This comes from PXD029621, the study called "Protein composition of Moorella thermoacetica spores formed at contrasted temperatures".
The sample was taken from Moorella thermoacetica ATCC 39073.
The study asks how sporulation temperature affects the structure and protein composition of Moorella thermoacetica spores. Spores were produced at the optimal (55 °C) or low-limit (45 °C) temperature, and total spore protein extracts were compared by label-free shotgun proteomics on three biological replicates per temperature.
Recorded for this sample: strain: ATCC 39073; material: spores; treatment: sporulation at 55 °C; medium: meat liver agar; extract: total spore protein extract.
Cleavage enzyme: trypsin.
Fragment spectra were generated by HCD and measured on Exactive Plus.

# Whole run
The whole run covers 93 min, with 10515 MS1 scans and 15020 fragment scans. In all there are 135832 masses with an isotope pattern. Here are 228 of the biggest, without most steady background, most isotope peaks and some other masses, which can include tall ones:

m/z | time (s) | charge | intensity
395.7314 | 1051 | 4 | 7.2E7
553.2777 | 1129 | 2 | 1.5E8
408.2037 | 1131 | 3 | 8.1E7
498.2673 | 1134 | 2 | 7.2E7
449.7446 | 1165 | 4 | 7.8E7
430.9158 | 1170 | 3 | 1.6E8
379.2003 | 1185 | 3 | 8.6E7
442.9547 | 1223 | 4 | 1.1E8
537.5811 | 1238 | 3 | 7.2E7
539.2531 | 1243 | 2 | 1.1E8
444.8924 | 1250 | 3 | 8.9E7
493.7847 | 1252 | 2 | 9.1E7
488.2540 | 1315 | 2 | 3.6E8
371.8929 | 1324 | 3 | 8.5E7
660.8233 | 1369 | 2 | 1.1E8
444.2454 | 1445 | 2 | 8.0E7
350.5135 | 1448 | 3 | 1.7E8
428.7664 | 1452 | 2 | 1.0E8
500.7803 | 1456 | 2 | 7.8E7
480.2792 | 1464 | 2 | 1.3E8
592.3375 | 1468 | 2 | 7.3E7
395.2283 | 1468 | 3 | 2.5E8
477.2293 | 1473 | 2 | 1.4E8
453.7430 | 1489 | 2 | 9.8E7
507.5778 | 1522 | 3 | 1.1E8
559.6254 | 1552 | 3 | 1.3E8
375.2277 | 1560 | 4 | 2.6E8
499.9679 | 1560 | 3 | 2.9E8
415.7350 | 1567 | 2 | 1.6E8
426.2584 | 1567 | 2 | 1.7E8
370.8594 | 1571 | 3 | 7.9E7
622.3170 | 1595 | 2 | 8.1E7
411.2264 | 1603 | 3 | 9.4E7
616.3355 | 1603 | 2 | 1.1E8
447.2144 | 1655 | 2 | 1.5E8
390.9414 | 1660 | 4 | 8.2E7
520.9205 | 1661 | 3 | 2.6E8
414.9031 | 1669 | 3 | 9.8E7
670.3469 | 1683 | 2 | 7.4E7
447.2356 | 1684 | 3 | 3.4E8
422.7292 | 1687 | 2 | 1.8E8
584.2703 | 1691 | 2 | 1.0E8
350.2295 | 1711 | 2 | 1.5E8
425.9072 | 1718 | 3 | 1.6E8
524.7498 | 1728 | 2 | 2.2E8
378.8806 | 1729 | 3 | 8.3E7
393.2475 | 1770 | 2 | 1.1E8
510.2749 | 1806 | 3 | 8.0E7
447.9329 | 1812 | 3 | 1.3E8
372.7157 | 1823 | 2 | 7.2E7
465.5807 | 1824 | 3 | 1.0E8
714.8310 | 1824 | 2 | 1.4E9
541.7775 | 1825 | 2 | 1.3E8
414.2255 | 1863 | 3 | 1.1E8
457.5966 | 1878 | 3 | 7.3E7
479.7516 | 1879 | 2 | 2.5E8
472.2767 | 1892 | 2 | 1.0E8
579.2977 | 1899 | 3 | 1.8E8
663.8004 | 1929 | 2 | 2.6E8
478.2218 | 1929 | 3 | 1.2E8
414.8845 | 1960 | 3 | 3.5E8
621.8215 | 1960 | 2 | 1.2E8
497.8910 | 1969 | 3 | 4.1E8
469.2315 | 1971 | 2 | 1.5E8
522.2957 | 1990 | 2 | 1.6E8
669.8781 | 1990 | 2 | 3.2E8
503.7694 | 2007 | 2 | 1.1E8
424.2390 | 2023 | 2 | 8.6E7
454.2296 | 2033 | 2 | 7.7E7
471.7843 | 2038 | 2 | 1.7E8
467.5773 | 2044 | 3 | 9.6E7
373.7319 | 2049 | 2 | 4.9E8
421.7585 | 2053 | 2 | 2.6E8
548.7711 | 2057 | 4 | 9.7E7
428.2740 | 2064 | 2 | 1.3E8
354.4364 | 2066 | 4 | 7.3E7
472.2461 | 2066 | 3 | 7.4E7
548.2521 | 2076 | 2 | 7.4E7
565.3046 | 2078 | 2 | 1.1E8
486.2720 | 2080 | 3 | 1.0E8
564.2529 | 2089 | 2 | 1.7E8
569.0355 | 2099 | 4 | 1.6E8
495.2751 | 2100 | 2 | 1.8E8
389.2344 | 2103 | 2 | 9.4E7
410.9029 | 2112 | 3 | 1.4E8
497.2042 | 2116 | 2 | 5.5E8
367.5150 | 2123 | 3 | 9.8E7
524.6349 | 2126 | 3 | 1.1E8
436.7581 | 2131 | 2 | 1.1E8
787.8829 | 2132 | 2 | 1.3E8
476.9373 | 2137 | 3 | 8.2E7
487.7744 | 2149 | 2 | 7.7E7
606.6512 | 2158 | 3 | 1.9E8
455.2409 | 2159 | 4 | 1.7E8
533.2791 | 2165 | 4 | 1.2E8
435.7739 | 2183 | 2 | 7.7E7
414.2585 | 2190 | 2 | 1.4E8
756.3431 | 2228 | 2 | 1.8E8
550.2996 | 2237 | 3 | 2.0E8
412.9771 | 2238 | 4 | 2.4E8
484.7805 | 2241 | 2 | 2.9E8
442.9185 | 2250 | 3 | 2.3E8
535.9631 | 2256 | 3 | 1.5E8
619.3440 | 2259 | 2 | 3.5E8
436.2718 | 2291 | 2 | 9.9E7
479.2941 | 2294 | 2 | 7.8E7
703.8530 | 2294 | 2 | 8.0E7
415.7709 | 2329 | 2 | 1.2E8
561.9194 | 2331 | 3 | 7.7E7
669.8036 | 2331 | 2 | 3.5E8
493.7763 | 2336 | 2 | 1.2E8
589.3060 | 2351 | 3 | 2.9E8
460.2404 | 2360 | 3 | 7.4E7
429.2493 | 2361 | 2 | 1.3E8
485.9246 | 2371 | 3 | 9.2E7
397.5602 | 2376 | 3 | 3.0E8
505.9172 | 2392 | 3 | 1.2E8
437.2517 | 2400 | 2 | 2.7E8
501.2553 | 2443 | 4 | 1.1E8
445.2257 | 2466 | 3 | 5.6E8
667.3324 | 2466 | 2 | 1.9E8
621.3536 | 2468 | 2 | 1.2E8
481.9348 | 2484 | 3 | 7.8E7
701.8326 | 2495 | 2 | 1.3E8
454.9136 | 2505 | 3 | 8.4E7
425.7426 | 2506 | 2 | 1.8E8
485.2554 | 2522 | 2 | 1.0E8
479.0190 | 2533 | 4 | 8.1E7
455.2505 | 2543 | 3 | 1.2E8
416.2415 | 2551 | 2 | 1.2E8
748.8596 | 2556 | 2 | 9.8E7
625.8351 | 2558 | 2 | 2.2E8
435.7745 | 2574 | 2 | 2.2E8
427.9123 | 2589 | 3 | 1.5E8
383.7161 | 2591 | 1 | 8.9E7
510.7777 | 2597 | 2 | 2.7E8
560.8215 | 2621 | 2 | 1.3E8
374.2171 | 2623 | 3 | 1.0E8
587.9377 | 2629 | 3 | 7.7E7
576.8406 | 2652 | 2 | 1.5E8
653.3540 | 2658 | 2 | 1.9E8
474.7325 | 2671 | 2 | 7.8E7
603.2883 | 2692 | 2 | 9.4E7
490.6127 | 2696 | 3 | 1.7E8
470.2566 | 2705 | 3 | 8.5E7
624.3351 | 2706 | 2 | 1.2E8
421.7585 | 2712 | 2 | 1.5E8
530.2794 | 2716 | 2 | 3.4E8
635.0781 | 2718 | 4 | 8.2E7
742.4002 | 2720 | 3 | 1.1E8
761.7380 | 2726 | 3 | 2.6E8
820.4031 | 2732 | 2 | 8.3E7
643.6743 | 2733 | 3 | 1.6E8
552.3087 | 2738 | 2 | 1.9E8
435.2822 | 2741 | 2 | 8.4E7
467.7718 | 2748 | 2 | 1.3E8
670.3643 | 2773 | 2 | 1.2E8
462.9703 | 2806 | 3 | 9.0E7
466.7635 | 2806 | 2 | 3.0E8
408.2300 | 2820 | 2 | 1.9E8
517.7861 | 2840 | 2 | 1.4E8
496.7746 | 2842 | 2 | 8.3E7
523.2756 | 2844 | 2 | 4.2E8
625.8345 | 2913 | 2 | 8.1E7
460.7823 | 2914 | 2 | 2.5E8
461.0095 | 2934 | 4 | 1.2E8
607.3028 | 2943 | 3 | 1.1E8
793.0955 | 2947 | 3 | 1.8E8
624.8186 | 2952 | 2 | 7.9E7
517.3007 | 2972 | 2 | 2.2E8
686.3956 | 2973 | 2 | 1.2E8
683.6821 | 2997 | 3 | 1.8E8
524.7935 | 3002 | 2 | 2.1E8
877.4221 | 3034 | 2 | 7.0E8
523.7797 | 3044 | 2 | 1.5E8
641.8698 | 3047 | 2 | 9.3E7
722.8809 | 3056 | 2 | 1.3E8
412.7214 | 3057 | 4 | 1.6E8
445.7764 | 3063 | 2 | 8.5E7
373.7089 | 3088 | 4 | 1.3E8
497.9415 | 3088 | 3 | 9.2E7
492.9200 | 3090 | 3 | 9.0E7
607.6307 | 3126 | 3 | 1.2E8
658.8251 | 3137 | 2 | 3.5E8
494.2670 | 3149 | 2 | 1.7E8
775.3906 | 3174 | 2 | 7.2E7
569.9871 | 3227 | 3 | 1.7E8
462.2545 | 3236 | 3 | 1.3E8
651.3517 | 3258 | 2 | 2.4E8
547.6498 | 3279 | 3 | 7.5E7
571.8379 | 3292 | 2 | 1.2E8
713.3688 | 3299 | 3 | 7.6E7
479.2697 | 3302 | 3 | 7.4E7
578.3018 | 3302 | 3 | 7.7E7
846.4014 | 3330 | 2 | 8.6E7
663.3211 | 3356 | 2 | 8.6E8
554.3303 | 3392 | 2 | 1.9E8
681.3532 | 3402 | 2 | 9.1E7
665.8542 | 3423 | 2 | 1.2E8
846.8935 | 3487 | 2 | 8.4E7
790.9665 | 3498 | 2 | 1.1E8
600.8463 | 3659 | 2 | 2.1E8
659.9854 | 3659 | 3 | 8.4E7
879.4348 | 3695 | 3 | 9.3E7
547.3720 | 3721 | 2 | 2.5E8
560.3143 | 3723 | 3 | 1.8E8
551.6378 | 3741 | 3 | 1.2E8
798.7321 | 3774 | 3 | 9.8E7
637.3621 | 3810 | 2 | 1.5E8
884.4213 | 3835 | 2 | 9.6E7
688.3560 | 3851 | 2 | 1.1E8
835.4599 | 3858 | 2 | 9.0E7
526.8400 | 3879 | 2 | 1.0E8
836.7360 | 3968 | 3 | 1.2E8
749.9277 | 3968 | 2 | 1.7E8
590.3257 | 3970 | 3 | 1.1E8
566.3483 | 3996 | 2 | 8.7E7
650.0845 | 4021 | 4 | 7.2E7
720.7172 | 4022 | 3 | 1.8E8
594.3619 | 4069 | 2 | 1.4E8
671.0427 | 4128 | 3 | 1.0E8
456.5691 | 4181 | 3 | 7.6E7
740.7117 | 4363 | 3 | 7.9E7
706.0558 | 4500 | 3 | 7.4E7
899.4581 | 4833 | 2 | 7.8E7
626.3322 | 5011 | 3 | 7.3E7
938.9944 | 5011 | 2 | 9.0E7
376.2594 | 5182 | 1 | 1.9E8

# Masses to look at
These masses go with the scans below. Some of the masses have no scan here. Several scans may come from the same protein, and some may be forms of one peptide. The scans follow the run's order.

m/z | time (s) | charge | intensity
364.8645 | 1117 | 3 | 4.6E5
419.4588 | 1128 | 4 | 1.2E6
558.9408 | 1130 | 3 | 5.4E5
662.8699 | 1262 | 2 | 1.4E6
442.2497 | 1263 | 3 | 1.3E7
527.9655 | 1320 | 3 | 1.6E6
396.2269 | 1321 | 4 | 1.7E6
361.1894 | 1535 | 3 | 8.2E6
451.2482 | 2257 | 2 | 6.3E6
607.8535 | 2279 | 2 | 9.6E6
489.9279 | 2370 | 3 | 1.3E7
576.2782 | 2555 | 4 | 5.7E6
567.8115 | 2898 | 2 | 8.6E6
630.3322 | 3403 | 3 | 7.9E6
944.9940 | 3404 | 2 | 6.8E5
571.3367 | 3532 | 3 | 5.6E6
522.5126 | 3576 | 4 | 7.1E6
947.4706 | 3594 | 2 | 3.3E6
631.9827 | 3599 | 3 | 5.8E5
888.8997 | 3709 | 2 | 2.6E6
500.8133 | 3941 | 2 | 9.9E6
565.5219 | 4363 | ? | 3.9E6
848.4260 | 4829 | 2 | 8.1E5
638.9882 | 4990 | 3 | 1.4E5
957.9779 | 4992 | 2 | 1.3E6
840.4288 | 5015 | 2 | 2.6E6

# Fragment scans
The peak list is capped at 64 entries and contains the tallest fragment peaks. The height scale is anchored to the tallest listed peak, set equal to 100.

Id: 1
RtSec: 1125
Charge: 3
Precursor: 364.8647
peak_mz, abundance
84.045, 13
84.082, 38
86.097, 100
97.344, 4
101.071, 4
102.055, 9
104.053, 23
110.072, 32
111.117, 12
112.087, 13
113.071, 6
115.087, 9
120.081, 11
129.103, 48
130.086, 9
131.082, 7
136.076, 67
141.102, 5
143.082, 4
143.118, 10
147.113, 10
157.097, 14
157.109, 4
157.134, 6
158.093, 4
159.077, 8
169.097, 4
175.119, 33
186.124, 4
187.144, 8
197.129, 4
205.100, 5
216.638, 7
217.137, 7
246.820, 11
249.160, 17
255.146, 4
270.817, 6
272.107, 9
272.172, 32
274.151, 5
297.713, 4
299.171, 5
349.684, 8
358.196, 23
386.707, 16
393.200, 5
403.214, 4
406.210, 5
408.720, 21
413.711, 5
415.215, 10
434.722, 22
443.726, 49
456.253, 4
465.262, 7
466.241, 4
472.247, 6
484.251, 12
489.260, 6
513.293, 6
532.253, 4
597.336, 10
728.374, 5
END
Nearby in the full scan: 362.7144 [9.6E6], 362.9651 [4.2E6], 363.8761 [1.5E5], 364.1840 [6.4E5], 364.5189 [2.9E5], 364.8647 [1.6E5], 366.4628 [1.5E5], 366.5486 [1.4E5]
Candidate: YLTPADRTR 0.99
Source protein: Glutamate--tRNA ligase (gltX, Q2RJE3)
Explained peaks: 86.097: imm. L/I, 136.076: imm. Y, 175.119: y1, 358.196: y6++, 408.720: y7++, 249.160: a2, 112.087: imm. R-NH3, 349.684: y6-NH3++, 465.262: y8++, 216.638: y3++, 274.151: y4++, 157.109: y1-H2O, 158.093: y1-NH3, 456.253: y8-H2O++

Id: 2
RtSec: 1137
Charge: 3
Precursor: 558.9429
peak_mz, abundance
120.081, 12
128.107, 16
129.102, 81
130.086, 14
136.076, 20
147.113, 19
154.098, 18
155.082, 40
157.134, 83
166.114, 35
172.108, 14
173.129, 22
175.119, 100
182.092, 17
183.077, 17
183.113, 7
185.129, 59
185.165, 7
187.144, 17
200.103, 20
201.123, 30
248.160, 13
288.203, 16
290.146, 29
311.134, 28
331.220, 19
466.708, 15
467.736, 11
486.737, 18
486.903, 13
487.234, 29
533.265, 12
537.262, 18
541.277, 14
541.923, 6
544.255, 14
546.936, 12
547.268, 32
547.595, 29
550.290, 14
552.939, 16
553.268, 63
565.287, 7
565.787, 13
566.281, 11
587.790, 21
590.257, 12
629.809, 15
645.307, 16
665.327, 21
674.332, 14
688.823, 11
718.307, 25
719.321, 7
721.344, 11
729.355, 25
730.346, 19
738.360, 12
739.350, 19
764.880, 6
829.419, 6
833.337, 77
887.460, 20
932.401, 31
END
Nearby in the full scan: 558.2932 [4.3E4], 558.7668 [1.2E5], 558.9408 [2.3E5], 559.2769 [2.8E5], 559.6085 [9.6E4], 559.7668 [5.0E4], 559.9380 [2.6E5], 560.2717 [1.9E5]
Candidate: QAQAEGRPPMYDRR 0.90
Source protein: Glutamate--tRNA ligase (gltX, Q2RJE3)
Explained peaks: 175.119: y1, 553.268: parent-NH3+++, 166.114: y2++, 311.134: b3-NH3, 729.355: y12-H2O++, 665.327: y11-H2O++, 136.076: imm. Y, 200.103: b2, 331.220: y2, 182.092: b2-H2O, 183.077: b2-NH3, 552.939: parent-H2O+++, 629.809: y10-H2O++, 172.108: a2, 674.332: y11++, 738.360: y12++, 467.736: y7++, 565.287: y9-H2O++, 764.880: y13-H2O++

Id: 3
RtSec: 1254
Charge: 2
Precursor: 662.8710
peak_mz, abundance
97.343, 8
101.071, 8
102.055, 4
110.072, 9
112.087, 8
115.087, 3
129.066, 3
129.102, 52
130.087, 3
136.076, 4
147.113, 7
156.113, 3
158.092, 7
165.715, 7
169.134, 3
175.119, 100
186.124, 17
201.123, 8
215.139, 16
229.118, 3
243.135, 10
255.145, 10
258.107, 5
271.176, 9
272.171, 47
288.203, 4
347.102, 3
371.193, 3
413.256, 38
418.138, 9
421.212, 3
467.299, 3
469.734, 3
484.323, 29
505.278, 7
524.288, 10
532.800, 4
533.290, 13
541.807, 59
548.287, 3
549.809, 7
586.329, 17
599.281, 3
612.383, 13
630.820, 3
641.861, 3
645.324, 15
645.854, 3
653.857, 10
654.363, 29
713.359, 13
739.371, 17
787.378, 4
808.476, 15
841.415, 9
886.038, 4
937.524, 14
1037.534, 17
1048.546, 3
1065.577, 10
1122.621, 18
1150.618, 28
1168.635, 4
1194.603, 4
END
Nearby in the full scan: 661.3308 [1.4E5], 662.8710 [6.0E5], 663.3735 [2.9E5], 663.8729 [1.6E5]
Candidate: LEQEGRQPVIR 0.99
Source protein: Glutamate--tRNA ligase (gltX, Q2RJE3)
Explained peaks: 175.119: y1, 541.807: y9++, 413.256: y7++, 484.323: y4, 654.363: parent-NH3++, 1150.618: b10, 1122.621: a10, 1037.534: b9, 215.139: a2, 808.476: y7-NH3, 937.524: y8-NH3, 612.383: y5, 713.359: b6, 533.290: y9-NH3++, 243.135: b2, 1065.577: y9-NH3, 841.415: b7, 271.176: y2-NH3, 101.071: imm. Q, 112.087: imm. R-NH3, 158.092: y1-NH3, 258.107: internal-EQ, 102.055: imm. E, 288.203: y2, 532.800: y9-H2O++, 371.193: b3, 469.734: b8++, 421.212: b7++, 467.299: y4-NH3

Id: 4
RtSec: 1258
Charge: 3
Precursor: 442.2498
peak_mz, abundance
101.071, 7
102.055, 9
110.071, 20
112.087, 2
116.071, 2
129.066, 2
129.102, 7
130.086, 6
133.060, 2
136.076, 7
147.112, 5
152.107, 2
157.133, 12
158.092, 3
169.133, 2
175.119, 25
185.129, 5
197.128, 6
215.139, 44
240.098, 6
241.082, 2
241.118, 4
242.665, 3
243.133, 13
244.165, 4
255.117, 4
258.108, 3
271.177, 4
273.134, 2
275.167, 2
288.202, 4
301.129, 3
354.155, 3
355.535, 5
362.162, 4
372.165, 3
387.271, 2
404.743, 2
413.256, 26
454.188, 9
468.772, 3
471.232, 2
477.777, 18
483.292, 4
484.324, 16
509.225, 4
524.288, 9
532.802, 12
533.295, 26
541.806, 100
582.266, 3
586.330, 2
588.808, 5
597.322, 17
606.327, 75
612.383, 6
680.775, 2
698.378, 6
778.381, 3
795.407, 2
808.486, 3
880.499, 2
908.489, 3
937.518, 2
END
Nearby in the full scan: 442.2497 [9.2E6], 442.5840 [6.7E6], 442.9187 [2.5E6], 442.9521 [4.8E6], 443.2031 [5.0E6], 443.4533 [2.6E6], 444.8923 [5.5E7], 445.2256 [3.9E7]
The same neutral mass as scan 3, in a different charge state and at about the same time. Shared peaks include that scan's b2, y1, y2, y4, y5, y7++ and y9++.
Candidate: LEQEGRQPVIR 0.99
Source protein: Glutamate--tRNA ligase (gltX, Q2RJE3)
Explained peaks: 541.806: y9++, 606.327: y10++, 215.139: a2, 413.256: y7++, 533.295: y9-NH3++, 175.119: y1, 477.777: y8++, 597.322: y10-H2O++, 484.324: y4, 243.133: b2, 532.802: y9-H2O++, 102.055: imm. E, 101.071: imm. Q, 612.383: y5, 240.098: internal-EQ-H2O, 197.128: internal-PV, 288.202: y2, 271.177: y2-NH3, 808.486: y7-NH3, 158.092: y1-NH3, 468.772: y8-H2O++, 258.108: internal-EQ, 242.665: y4++, 404.743: y7-NH3++, 471.232: internal-QEGR, 937.518: y8-NH3, 112.087: imm. R-NH3, 387.271: y3, 169.133: internal-PV-CO

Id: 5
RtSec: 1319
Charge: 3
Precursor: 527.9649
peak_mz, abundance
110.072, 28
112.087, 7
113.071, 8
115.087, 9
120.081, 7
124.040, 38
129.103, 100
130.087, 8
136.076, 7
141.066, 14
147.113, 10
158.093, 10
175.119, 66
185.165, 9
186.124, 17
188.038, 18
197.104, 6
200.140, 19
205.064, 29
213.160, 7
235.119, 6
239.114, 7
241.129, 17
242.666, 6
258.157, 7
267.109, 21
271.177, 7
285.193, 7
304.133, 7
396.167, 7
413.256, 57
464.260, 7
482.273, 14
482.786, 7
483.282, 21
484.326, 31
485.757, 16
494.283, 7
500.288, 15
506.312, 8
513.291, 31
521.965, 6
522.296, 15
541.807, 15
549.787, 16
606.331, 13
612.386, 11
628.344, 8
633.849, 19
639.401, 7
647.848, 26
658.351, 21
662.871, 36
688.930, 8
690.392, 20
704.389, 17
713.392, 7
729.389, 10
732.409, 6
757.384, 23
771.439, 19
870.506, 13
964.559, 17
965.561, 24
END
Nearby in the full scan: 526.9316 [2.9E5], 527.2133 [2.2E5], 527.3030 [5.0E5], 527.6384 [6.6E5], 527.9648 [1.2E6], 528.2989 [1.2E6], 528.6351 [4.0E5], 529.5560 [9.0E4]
Against scan 4, this peptide measures about 257.15 Da heavier. Recurring here: scan 4's y1, y4, y4++, y5, y7++, y9++ and y10++. Moved by the same mass: scan 4's b2 to 500.288 (b4 here).
Candidate: TRLEQEGRQPVIR 0.99
Source protein: Glutamate--tRNA ligase (gltX, Q2RJE3)
Explained peaks: 175.119: y1, 413.256: y7++, 662.871: y11++, 484.326: y4, 647.848: b11++, 757.384: b6, 704.389: b12++, 241.129: b2-NH3, 186.124: b3++, 485.757: b8++, 549.787: b9++, 541.807: y9++, 500.288: b4, 482.273: b4-H2O, 606.331: y10++, 612.386: y5, 729.389: a6, 158.093: y1-NH3, 185.165: internal-VI-CO, 628.344: b5, 494.283: y12+++, 112.087: imm. R-NH3, 213.160: internal-VI, 258.157: b2, 271.177: y2-NH3, 732.409: y12-NH3++, 242.666: y4++, 521.965: parent-H2O+++

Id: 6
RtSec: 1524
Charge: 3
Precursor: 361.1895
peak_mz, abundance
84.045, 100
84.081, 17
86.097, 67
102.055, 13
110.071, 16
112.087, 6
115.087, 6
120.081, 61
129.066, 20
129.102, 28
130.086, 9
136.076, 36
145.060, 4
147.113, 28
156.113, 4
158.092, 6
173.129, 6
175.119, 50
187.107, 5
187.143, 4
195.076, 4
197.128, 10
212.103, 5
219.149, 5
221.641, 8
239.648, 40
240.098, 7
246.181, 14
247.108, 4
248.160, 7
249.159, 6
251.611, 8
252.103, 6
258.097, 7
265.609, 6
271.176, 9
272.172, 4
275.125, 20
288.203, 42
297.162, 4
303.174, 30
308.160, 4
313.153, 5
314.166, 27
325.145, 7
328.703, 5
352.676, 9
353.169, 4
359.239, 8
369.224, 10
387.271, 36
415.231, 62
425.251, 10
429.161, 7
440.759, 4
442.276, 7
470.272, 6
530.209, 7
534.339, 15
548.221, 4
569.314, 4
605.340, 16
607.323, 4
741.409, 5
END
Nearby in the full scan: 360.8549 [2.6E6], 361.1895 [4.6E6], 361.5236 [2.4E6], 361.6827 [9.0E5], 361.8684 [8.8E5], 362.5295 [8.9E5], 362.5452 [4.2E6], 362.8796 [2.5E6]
Candidate: HHN[Deamidated]GTFVLR 0.95
Source protein: Glutamate--tRNA ligase (gltX, Q2RJE3)
Explained peaks: 86.097: imm. L/I, 120.081: imm. F, 175.119: y1, 288.203: y2, 387.271: y3, 275.125: b2, 110.071: imm. H, 534.339: y4, 271.176: y2-NH3, 530.209: b5-H2O, 429.161: b4-H2O, 265.609: b5-H2O++, 112.087: imm. R-NH3, 158.092: y1-NH3, 548.221: b5

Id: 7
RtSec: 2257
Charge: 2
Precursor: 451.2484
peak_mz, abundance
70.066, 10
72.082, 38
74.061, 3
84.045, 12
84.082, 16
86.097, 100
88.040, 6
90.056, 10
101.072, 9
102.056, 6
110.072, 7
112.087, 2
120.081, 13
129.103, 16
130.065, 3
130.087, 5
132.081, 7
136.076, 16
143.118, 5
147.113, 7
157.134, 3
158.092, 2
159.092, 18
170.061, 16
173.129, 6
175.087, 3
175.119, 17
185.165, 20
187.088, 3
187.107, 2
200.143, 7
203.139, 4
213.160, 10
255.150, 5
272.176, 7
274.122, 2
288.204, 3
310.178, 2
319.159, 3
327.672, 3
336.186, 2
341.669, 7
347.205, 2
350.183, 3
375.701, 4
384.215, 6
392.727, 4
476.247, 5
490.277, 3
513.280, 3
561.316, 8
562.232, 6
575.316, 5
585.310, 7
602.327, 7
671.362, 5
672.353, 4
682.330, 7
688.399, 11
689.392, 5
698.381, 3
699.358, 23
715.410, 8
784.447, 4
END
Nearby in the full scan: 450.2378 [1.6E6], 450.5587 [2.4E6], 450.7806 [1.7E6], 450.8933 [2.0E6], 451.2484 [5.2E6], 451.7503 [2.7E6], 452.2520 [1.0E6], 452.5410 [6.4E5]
Candidate: WIRENLA 0.99
Source protein: Glutamate--tRNA ligase (gltX, Q2RJE3)
Explained peaks: 86.097: imm. L/I, 699.358: b5, 159.092: imm. W, 84.045: imm. E-H2O, 90.056: y1, 715.410: y6, 341.669: b5-NH3++, 272.176: a2, 602.327: y5, 682.330: b5-NH3, 585.310: b4, 102.056: imm. E, 671.362: a5, 203.139: y2, 350.183: b5++, 698.381: y6-NH3, 513.280: internal-IREN, 112.087: imm. R-NH3

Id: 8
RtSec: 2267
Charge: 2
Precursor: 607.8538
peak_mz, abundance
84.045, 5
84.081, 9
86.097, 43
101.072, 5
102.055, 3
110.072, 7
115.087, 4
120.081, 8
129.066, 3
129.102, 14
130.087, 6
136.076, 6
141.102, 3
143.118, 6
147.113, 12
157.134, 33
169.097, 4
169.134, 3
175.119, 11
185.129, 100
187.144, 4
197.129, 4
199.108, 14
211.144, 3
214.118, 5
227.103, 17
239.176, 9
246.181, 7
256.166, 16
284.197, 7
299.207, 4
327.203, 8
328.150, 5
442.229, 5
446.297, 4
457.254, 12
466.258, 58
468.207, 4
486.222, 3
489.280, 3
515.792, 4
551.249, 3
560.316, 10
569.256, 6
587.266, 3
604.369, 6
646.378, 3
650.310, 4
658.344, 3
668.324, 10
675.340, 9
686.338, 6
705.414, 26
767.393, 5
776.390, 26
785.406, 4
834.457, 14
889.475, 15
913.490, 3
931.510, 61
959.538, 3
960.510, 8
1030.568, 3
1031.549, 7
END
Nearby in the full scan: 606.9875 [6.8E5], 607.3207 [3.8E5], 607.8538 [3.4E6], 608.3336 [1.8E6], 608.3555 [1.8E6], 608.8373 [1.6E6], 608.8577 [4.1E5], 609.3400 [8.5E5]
Candidate: LAVPETGTTVVK 0.99
Source protein: Glutamate--tRNA ligase (gltX, Q2RJE3)
Explained peaks: 185.129: b2, 931.510: y9, 466.258: y9++, 86.097: imm. L/I, 157.134: a2, 705.414: y7, 227.103: internal-PE, 129.102: y1-H2O, 834.457: y8, 199.108: internal-PE-CO, 457.254: y9-H2O++, 147.113: y1, 84.081: imm. K-NH3, 246.181: y2, 284.197: b3, 604.369: y6, 130.087: y1-NH3, 328.150: internal-PET, 84.045: imm. E-H2O, 446.297: y4, 197.129: internal-VP, 515.792: y10++, 169.134: internal-VP-CO, 587.266: internal-PETGTT, 486.222: internal-PETGT, 102.055: imm. E
Probably mixed in: LAAALTDAAATAR, charge 2, m/z 608.34; its peaks: 175.119: y1, 256.166: b3, 327.203: b4, 489.280: y5, 560.316: y6, 675.340: y7, 776.390: y8, 889.475: y9, 960.510: y10, 1031.549: y11

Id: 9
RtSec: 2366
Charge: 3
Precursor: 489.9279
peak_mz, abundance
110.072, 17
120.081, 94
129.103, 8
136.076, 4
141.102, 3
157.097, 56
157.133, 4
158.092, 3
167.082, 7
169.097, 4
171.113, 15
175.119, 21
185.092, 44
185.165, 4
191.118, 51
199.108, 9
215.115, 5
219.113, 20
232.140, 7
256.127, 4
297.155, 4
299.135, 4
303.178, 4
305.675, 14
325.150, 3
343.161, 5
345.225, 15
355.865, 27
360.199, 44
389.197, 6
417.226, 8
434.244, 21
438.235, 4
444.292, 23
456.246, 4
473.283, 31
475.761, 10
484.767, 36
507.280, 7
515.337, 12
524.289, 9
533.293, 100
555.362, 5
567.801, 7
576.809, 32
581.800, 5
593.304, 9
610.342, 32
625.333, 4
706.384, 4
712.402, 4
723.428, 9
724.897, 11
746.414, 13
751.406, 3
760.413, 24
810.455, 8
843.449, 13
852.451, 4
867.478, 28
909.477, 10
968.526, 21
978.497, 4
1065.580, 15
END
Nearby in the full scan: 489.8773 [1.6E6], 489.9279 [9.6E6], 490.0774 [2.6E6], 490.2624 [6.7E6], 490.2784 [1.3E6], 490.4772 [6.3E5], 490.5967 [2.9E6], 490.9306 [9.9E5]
Candidate: FAPSPTGSLHIGGAR 0.98
Source protein: Glutamate--tRNA ligase (gltX, Q2RJE3)
Explained peaks: 533.293: y11++, 120.081: imm. F, 157.097: internal-PS-CO, 191.118: a2, 185.092: internal-PS, 360.199: y4, 484.767: y10++, 576.809: y12++, 610.342: y6, 473.283: y5, 867.478: y9, 968.526: y10, 175.119: y1, 434.244: y9++, 219.113: b2, 110.072: imm. H, 171.113: internal-IG, 1065.580: y11, 305.675: y6++, 475.761: y10-H2O++, 199.108: internal-PT, 723.428: y7, 593.304: internal-PTGSLH, 524.289: y11-H2O++, 417.226: y13+++, 810.455: y8, 167.082: internal-PS-H2O, 567.801: y12-H2O++, 343.161: internal-SPTG, 303.178: y3, 256.127: internal-APS, 625.333: y13++, 169.097: internal-AP, 456.246: internal-PTGSL, 158.092: y1-NH3, 141.102: internal-AP-CO

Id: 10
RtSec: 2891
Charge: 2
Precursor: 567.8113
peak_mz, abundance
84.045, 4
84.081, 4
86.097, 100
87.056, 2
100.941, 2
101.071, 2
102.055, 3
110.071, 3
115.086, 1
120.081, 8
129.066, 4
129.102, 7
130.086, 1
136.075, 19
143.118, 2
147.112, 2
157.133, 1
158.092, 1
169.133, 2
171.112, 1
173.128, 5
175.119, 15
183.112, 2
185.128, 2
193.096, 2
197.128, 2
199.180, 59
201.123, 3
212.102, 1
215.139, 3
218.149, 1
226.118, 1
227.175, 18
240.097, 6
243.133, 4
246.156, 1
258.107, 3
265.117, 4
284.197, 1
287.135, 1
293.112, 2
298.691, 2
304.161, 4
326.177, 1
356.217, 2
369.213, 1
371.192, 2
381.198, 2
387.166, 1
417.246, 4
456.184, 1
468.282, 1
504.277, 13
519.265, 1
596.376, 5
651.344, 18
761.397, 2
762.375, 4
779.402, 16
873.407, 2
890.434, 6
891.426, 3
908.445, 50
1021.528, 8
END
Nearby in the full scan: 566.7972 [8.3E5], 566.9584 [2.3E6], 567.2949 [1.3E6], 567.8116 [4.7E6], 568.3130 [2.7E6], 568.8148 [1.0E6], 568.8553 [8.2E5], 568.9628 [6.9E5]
Candidate: IIEQFSLER 0.99
Source protein: Glutamate--tRNA ligase (gltX, Q2RJE3)
Explained peaks: 86.097: imm. L/I, 199.180: a2, 908.445: y7, 227.175: b2, 651.344: y5, 779.402: y6, 175.119: y1, 504.277: y4, 120.081: imm. F, 1021.528: y8, 890.434: y7-H2O, 240.097: internal-EQ-H2O, 173.128: internal-SL-CO, 84.045: imm. E-H2O, 762.375: y6-NH3, 243.133: internal-IE, 417.246: y3, 304.161: y2, 258.107: internal-EQ, 102.055: imm. E, 215.139: internal-IE-CO, 891.426: y7-NH3, 201.123: internal-SL, 101.071: imm. Q, 761.397: y6-H2O, 381.198: y6-H2O++, 183.112: internal-SL-H2O, 371.192: internal-IEQ, 356.217: b3, 158.092: y1-NH3, 326.177: y5++, 287.135: y2-NH3

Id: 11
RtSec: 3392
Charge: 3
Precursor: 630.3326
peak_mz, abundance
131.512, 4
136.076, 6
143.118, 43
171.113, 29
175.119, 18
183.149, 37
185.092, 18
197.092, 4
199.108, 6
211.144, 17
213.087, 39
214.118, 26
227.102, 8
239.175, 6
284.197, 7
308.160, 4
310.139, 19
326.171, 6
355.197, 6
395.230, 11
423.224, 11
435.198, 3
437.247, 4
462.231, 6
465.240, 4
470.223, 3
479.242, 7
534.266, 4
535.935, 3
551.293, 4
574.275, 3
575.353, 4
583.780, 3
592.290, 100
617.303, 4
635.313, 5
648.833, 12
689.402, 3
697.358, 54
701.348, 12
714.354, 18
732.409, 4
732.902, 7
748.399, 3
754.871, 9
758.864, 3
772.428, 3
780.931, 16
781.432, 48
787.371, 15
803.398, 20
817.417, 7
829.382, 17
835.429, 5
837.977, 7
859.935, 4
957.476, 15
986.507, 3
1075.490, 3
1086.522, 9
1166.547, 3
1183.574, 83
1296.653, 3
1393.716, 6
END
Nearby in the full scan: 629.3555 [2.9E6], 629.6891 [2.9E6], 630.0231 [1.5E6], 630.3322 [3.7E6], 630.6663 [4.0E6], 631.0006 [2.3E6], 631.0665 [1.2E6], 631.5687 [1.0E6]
Candidate: GLLPDPLPEKDYNYVR 0.99
Source protein: Glutamate--tRNA ligase (gltX, Q2RJE3)
Explained peaks: 592.290: y9++, 1183.574: y9, 697.358: y11++, 143.118: a2, 213.087: internal-PD, 183.149: internal-LP-CO, 171.113: b2, 803.398: y13++, 310.139: internal-PDP, 185.092: internal-PD-CO, 714.354: y5, 175.119: y1, 211.144: internal-LP, 829.382: y6, 957.476: y7, 648.833: y10++, 423.224: internal-LPDP, 754.871: y12++, 1086.522: y8, 227.102: internal-PE, 284.197: b3, 479.242: y7++, 1393.716: y11, 326.171: internal-LPD, 199.108: internal-PE-CO, 136.076: imm. Y, 355.197: internal-PEK, 859.935: y14++, 437.247: y3, 551.293: y4, 534.266: y4-NH3, 1296.653: y10, 1166.547: y9-NH3, 470.223: internal-PEKD, 535.935: y13+++, 583.780: y9-NH3++

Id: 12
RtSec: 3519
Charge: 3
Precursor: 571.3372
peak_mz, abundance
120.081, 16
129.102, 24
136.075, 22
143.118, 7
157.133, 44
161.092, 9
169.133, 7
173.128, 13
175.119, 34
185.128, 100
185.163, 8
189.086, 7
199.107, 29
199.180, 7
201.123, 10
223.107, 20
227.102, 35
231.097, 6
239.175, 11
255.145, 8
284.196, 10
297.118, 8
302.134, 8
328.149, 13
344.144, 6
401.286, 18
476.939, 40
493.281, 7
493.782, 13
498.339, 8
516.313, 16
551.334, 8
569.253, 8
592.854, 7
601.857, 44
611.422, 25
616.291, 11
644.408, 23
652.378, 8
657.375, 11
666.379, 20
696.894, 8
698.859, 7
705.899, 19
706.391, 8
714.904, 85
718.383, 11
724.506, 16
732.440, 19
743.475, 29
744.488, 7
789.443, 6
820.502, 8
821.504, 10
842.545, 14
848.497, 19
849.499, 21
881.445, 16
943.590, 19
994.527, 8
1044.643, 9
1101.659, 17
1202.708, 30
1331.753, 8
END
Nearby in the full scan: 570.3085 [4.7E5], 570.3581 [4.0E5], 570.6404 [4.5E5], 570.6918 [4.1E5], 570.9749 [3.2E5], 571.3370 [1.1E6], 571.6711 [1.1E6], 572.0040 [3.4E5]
Against scan 8, this peptide measures about 497.30 Da heavier. Recurring here: that scan's b2 and b3. Moved by the same mass: that scan's y1 to 644.408 (y5 here), y2 to 743.475 (y6 here), y4 to 943.590 (y8 here), y6 to 1101.659 (y10 here), y7 to 1202.708 (y11 here).
Candidate: LAVPETGTTVVKDLIR 0.99
Source protein: Glutamate--tRNA ligase (gltX, Q2RJE3)
Explained peaks: 185.128: b2, 714.904: y13++, 157.133: a2, 601.857: y11++, 476.939: y13+++, 227.102: internal-PE, 175.119: y1, 1202.708: y11, 743.475: y6, 199.107: internal-PE-CO, 644.408: y5, 666.379: y12++, 943.590: y8, 705.899: y13-H2O++, 401.286: y3, 1101.659: y10, 516.313: y4, 842.545: y7, 173.128: internal-TV-CO, 328.149: internal-PET, 657.375: y12-H2O++, 201.123: internal-TV, 284.196: b3, 1044.643: y9, 706.391: y13-NH3++, 1331.753: y12, 551.334: y10++, 592.854: y11-H2O++, 231.097: internal-ET

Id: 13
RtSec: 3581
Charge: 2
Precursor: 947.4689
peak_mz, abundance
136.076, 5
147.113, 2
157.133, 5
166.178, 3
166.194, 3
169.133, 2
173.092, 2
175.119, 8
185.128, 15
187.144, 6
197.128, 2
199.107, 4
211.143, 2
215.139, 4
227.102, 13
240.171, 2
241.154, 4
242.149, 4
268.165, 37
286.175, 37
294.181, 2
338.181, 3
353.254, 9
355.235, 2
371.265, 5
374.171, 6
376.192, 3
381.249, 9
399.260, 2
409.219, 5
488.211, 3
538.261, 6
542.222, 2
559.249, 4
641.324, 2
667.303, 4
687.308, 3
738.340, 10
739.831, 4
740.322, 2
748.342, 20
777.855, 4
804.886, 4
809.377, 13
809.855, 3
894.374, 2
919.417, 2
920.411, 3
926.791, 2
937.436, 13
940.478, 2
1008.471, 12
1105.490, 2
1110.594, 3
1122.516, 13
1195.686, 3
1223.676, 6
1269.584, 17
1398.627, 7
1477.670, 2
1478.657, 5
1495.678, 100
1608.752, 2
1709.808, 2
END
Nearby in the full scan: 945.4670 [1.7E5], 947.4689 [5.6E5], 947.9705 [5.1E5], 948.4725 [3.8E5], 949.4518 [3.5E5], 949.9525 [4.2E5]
Candidate: LATLPEFNAQAAEEAYR 0.99
Source protein: Glutamate--tRNA ligase (gltX, Q2RJE3)
Explained peaks: 1495.678: y13, 286.175: b3, 268.165: b3-H2O, 748.342: y13++, 1269.584: y11, 185.128: b2, 1122.516: y10, 937.436: y8, 809.377: y7, 227.102: internal-PE, 1008.471: y9, 738.340: y6, 381.249: b4-H2O, 175.119: y1, 1398.627: y12, 187.144: internal-TL-CO, 374.171: internal-PEF, 538.261: y4, 136.076: imm. Y, 371.265: a4, 1478.657: y13-NH3, 409.219: y3, 157.133: a2, 739.831: y13-NH3++, 667.303: y5, 199.107: internal-PE-CO, 804.886: y14++, 559.249: internal-PEFNA, 215.139: internal-TL, 488.211: internal-PEFN, 687.308: internal-PEFNAQ, 920.411: y8-NH3, 338.181: y2, 197.128: internal-TL-H2O, 173.092: internal-AT, 211.143: internal-LP, 1477.670: y13-H2O, 1608.752: y14, 399.260: b4, 940.478: b9-NH3, 919.417: y8-H2O, 1709.808: y15, 1105.490: y10-NH3

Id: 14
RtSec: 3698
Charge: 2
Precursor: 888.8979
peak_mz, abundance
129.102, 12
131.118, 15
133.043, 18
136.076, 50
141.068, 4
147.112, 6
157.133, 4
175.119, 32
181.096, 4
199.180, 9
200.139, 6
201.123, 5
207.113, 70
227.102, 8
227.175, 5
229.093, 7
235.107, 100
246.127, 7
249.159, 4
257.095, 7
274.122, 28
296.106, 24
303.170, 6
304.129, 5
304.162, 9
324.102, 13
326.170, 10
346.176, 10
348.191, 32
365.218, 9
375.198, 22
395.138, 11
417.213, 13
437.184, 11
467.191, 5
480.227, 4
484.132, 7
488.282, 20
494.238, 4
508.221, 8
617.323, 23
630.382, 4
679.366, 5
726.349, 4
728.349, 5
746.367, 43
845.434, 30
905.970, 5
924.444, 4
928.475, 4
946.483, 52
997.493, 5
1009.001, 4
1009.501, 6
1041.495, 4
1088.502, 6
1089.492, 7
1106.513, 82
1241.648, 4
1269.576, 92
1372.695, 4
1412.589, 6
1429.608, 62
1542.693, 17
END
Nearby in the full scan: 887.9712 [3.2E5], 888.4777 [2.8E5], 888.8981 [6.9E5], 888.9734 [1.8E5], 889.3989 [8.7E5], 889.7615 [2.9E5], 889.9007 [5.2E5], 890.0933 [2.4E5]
Candidate: AYLC[Carbamidomethyl]YC[Carbamidomethyl]TVEELAER 0.99
Source protein: Glutamate--tRNA ligase (gltX, Q2RJE3)
Explained peaks: 235.107: b2, 1269.576: y10, 1106.513: y9, 207.113: a2, 1429.608: y11, 946.483: y8, 136.076: imm. Y, 746.367: y6, 348.191: b3, 175.119: y1, 845.434: y7, 274.122: internal-LC[Carbamidomethyl], 296.106: internal-C[Carbamidomethyl]Y-CO, 617.323: y5, 375.198: y3, 488.282: y4, 133.043: imm. C(cam), 1542.693: y12, 324.102: internal-C[Carbamidomethyl]Y, 437.184: internal-YLC[Carbamidomethyl], 304.162: y2, 508.221: b4, 484.132: internal-C[Carbamidomethyl]YC[Carbamidomethyl], 246.127: internal-LC[Carbamidomethyl]-CO, 1089.492: y9-NH3, 1088.502: y9-H2O, 1412.589: y11-NH3, 201.123: internal-TV, 728.349: y6-H2O, 928.475: y8-H2O, 480.227: a4

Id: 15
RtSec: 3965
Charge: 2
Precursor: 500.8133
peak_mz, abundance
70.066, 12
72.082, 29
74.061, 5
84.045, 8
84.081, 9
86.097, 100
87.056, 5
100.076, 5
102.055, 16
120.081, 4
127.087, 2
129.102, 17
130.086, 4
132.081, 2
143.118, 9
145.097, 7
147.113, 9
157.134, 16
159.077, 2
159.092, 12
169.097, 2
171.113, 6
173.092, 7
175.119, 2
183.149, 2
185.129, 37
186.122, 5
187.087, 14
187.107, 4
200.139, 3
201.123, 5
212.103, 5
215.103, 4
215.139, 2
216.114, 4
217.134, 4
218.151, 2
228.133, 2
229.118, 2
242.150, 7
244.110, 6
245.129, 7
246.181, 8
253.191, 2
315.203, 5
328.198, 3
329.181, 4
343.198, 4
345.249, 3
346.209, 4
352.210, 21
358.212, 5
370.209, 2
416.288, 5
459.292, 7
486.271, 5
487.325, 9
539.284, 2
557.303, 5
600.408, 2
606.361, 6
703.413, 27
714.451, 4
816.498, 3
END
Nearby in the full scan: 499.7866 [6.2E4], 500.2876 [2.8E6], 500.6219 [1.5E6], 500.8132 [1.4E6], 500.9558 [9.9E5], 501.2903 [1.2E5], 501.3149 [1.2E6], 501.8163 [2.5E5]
Candidate: LALPFLQAK 0.99
Source protein: Glutamate--tRNA ligase (gltX, Q2RJE3)
Explained peaks: 86.097: imm. L/I, 185.129: b2, 703.413: y6, 352.210: y6++, 129.102: y1-H2O, 157.134: a2, 70.066: imm. P, 147.113: y1, 84.081: imm. K-NH3, 84.045: imm. Q-NH3, 245.129: internal-PF, 242.150: internal-LQ, 459.292: y4, 606.361: y5, 201.123: y2-NH3, 486.271: internal-PFLQ, 358.212: internal-LPF, 217.134: internal-PF-CO, 346.209: y3, 329.181: y3-NH3, 130.086: y1-NH3, 120.081: imm. F, 816.498: y7, 328.198: y3-H2O, 200.139: y2-H2O, 218.151: y2
Probably mixed in: ATGIVDVENLAAVVK, charge 3, m/z 500.29; its peaks: 173.092: b2, 246.181: y2, 343.198: b4, 345.249: y3, 416.288: y4, 487.325: y5, 600.408: y6, 714.451: y7

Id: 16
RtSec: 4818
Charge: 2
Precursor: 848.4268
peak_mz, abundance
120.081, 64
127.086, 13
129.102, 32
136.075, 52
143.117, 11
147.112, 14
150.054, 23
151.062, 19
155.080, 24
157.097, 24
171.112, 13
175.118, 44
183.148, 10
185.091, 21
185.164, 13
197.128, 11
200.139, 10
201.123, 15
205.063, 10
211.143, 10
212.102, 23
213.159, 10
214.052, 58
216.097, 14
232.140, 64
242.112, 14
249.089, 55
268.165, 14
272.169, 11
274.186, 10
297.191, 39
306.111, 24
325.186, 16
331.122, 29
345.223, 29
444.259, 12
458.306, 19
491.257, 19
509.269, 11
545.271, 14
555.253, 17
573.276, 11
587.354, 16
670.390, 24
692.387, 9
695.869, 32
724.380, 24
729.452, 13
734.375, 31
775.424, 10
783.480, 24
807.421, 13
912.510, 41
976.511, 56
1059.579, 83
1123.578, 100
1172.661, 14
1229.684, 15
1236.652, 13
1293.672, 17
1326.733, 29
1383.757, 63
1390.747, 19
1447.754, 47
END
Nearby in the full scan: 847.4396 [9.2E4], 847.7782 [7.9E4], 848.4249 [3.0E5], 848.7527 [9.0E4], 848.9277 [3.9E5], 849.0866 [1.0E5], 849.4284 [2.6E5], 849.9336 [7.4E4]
Candidate: TM[Oxidation]GPGLFEIM[Oxidation]ELLGR 0.99
Source protein: Glutamate--tRNA ligase (gltX, Q2RJE3)
Explained peaks: 1123.578: y9, 1059.579: y9-CH4SO, 120.081: imm. F, 232.140: y2, 1383.757: y13-CH4SO, 976.511: y8, 249.089: b2, 1447.754: y13, 175.118: y1, 912.510: y8-CH4SO, 695.869: y12++, 734.375: y6, 345.223: y3, 1326.733: y12-CH4SO, 724.380: y13++, 155.080: internal-GP, 306.111: b3, 670.390: y6-CH4SO, 212.102: internal-GPG, 185.091: b2-CH4SO, 458.306: y4, 1390.747: y12, 555.253: b6-H2O, 1293.672: y11, 325.186: internal-GPGL, 587.354: y5, 1229.684: y11-CH4SO, 1172.661: y10-CH4SO, 268.165: internal-PGL, 242.112: b3-CH4SO, 1236.652: y10, 127.086: internal-GP-CO, 171.112: internal-GL, 509.269: b6-CH4SO, 143.117: internal-GL-CO, 205.063: internal-M[Oxidation]G, 692.387: y13-CH4SO++

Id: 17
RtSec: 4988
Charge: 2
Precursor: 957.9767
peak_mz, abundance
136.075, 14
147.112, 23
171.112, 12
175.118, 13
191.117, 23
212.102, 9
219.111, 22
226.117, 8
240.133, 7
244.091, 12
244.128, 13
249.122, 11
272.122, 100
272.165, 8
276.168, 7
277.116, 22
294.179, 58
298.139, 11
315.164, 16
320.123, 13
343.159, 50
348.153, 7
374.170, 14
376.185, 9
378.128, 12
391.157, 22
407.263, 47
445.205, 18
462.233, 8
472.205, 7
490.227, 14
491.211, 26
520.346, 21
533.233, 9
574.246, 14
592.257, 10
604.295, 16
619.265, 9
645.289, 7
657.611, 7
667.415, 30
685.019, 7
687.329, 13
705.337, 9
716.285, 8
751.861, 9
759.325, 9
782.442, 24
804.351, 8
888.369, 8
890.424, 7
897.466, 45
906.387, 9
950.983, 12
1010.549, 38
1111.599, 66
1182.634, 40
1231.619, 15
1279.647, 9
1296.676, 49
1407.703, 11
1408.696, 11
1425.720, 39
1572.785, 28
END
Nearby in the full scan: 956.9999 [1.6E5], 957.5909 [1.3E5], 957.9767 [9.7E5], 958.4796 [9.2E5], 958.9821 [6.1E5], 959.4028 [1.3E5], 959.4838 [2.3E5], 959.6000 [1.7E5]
Candidate: GDVAFENATIDDFIIFK 0.99
Source protein: Glutamate--tRNA ligase (gltX, Q2RJE3)
Explained peaks: 272.122: b3, 1111.599: y9, 294.179: y2, 343.159: b4, 1296.676: y11, 407.263: y3, 897.466: y7, 1182.634: y10, 1425.720: y12, 1010.549: y8, 667.415: y5, 1572.785: y13, 491.211: internal-IDDF, 782.442: y6, 191.117: internal-AF-CO, 147.112: y1, 219.111: internal-AF, 391.157: internal-FEN, 277.116: internal-FE, 520.346: y4, 315.164: a4, 490.227: b5, 244.128: a3, 171.112: internal-VA, 244.091: internal-EN, 378.128: internal-DDF, 249.122: internal-FE-CO, 1408.696: y12-NH3, 1407.703: y12-H2O, 1279.647: y11-NH3, 376.185: internal-DFI, 619.265: b6, 462.233: a5, 716.285: b7-NH3, 804.351: b8, 888.369: b9-NH3, 348.153: internal-AFE, 276.168: y2-H2O

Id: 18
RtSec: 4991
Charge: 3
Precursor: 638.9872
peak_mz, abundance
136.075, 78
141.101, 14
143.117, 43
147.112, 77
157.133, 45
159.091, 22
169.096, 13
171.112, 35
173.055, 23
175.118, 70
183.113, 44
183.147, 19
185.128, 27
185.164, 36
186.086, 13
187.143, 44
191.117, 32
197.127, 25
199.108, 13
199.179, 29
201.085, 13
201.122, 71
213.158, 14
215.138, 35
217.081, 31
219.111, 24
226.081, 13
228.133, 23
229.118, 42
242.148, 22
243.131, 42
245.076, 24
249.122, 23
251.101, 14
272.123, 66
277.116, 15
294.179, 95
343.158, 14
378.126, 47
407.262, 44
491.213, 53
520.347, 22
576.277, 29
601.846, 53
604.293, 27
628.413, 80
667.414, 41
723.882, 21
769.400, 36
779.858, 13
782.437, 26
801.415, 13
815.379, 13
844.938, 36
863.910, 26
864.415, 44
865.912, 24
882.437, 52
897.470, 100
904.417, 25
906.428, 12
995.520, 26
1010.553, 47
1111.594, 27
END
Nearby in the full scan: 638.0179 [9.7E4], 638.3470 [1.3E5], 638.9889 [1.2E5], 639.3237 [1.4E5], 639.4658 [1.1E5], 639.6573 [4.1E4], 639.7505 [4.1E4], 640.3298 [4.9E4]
Same neutral mass as scan 17, in a different charge state and at about the same time. Shared peaks include scan 17's y2, y3, y4, y5, y6, y7, y8 and y9.
Candidate: GDVAFENATIDDFIIFK 0.99
Source protein: Glutamate--tRNA ligase (gltX, Q2RJE3)
Explained peaks: 897.470: y7, 294.179: y2, 147.112: y1, 272.123: b3, 491.213: internal-IDDF, 1010.553: y8, 378.126: internal-DDF, 407.262: y3, 667.414: y5, 1111.594: y9, 782.437: y6, 173.055: b2, 520.347: y4, 343.158: b4

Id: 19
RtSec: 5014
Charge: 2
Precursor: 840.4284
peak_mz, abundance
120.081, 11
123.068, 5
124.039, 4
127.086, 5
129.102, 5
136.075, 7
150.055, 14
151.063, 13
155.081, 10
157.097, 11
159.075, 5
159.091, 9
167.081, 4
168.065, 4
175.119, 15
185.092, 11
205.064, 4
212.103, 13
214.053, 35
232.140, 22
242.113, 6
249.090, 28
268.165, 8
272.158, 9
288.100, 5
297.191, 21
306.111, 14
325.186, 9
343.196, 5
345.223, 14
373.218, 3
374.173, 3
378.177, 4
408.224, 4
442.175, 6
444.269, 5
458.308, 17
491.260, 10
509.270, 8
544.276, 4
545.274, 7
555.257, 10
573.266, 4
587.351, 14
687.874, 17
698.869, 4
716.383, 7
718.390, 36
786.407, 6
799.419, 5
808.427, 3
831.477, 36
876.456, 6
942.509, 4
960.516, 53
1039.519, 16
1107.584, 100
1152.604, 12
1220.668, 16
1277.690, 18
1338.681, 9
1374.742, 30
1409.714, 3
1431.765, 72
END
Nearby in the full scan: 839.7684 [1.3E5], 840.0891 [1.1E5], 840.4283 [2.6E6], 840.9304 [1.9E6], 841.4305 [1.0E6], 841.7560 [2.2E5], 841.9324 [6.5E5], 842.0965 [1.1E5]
Compared with scan 16, the neutral mass is about 16.00 Da lighter. Recurring here: scan 16's b2, b3, y1, y2, y3, y4 and y5. Shifted by that mass: that scan's y6 to 718.390, y8 to 960.516, y9 to 1107.584, y10 to 1220.668, y11 to 1277.690.
Candidate: TM[Oxidation]GPGLFEIMELLGR 0.99
Source protein: Glutamate--tRNA ligase (gltX, Q2RJE3)
Explained peaks: 1107.584: y9, 1431.765: y13, 960.516: y8, 718.390: y6, 831.477: y7, 1374.742: y12, 249.090: b2, 232.140: y2, 1277.690: y11, 687.874: y12++, 458.308: y4, 1220.668: y10, 175.119: y1, 587.351: y5, 345.223: y3, 306.111: b3, 212.103: internal-GPG, 185.092: b2-CH4SO, 120.081: imm. F, 155.081: internal-GP, 555.257: b6-H2O, 325.186: internal-GPGL, 509.270: b6-CH4SO, 268.165: internal-PGL, 716.383: y13++, 545.274: a6, 242.113: b3-CH4SO, 442.175: b5-H2O, 127.086: internal-GP-CO, 288.100: b3-H2O, 573.266: b6, 942.509: y8-H2O, 205.064: internal-M[Oxidation]G, 544.276: internal-PGLFE, 374.173: internal-EIM, 808.427: parent-CH4SO++

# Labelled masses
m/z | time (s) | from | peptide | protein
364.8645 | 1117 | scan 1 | YLTPADRTR | gltX
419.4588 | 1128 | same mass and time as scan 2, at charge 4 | QAQAEGRPPMYDRR | gltX
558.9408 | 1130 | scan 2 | QAQAEGRPPMYDRR | gltX
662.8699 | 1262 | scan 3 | LEQEGRQPVIR | gltX
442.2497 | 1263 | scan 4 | LEQEGRQPVIR | gltX
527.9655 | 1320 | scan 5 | TRLEQEGRQPVIR | gltX
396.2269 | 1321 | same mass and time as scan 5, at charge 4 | TRLEQEGRQPVIR | gltX
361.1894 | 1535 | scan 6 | HHN[Deamidated]GTFVLR | gltX
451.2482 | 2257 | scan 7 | WIRENLA | gltX
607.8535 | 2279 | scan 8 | LAVPETGTTVVK | gltX
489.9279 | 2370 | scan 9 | FAPSPTGSLHIGGAR | gltX
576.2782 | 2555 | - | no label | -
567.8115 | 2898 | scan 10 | IIEQFSLER | gltX
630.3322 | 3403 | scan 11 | GLLPDPLPEKDYNYVR | gltX
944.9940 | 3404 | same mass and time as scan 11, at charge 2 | GLLPDPLPEKDYNYVR | gltX
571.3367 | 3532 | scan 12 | LAVPETGTTVVKDLIR | gltX
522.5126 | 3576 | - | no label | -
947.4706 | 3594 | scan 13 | LATLPEFNAQAAEEAYR | gltX
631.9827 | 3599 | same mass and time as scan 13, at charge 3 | LATLPEFNAQAAEEAYR | gltX
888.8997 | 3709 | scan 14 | AYLC[Carbamidomethyl]YC[Carbamidomethyl]TVEELAER | gltX
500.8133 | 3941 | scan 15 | LALPFLQAK | gltX
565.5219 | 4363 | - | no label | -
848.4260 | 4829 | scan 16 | TM[Oxidation]GPGLFEIM[Oxidation]ELLGR | gltX
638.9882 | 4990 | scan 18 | GDVAFENATIDDFIIFK | gltX
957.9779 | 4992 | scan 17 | GDVAFENATIDDFIIFK | gltX
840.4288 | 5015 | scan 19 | TM[Oxidation]GPGLFEIMELLGR | gltX

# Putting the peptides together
- Scans 1, 2, 3, 4, 5, 6, 7, 8, 9, 10, 11, 12, 13, 14, 15, 16, 17, 18 and 19: 16 peptides of Glutamate--tRNA ligase (gltX, Q2RJE3). These scans cover residues 8-22, 33-41, 104-117, 120-133, 136-188, 297-305, 337-361, 416-432, 457-471 and 484-490 of its 490 residues.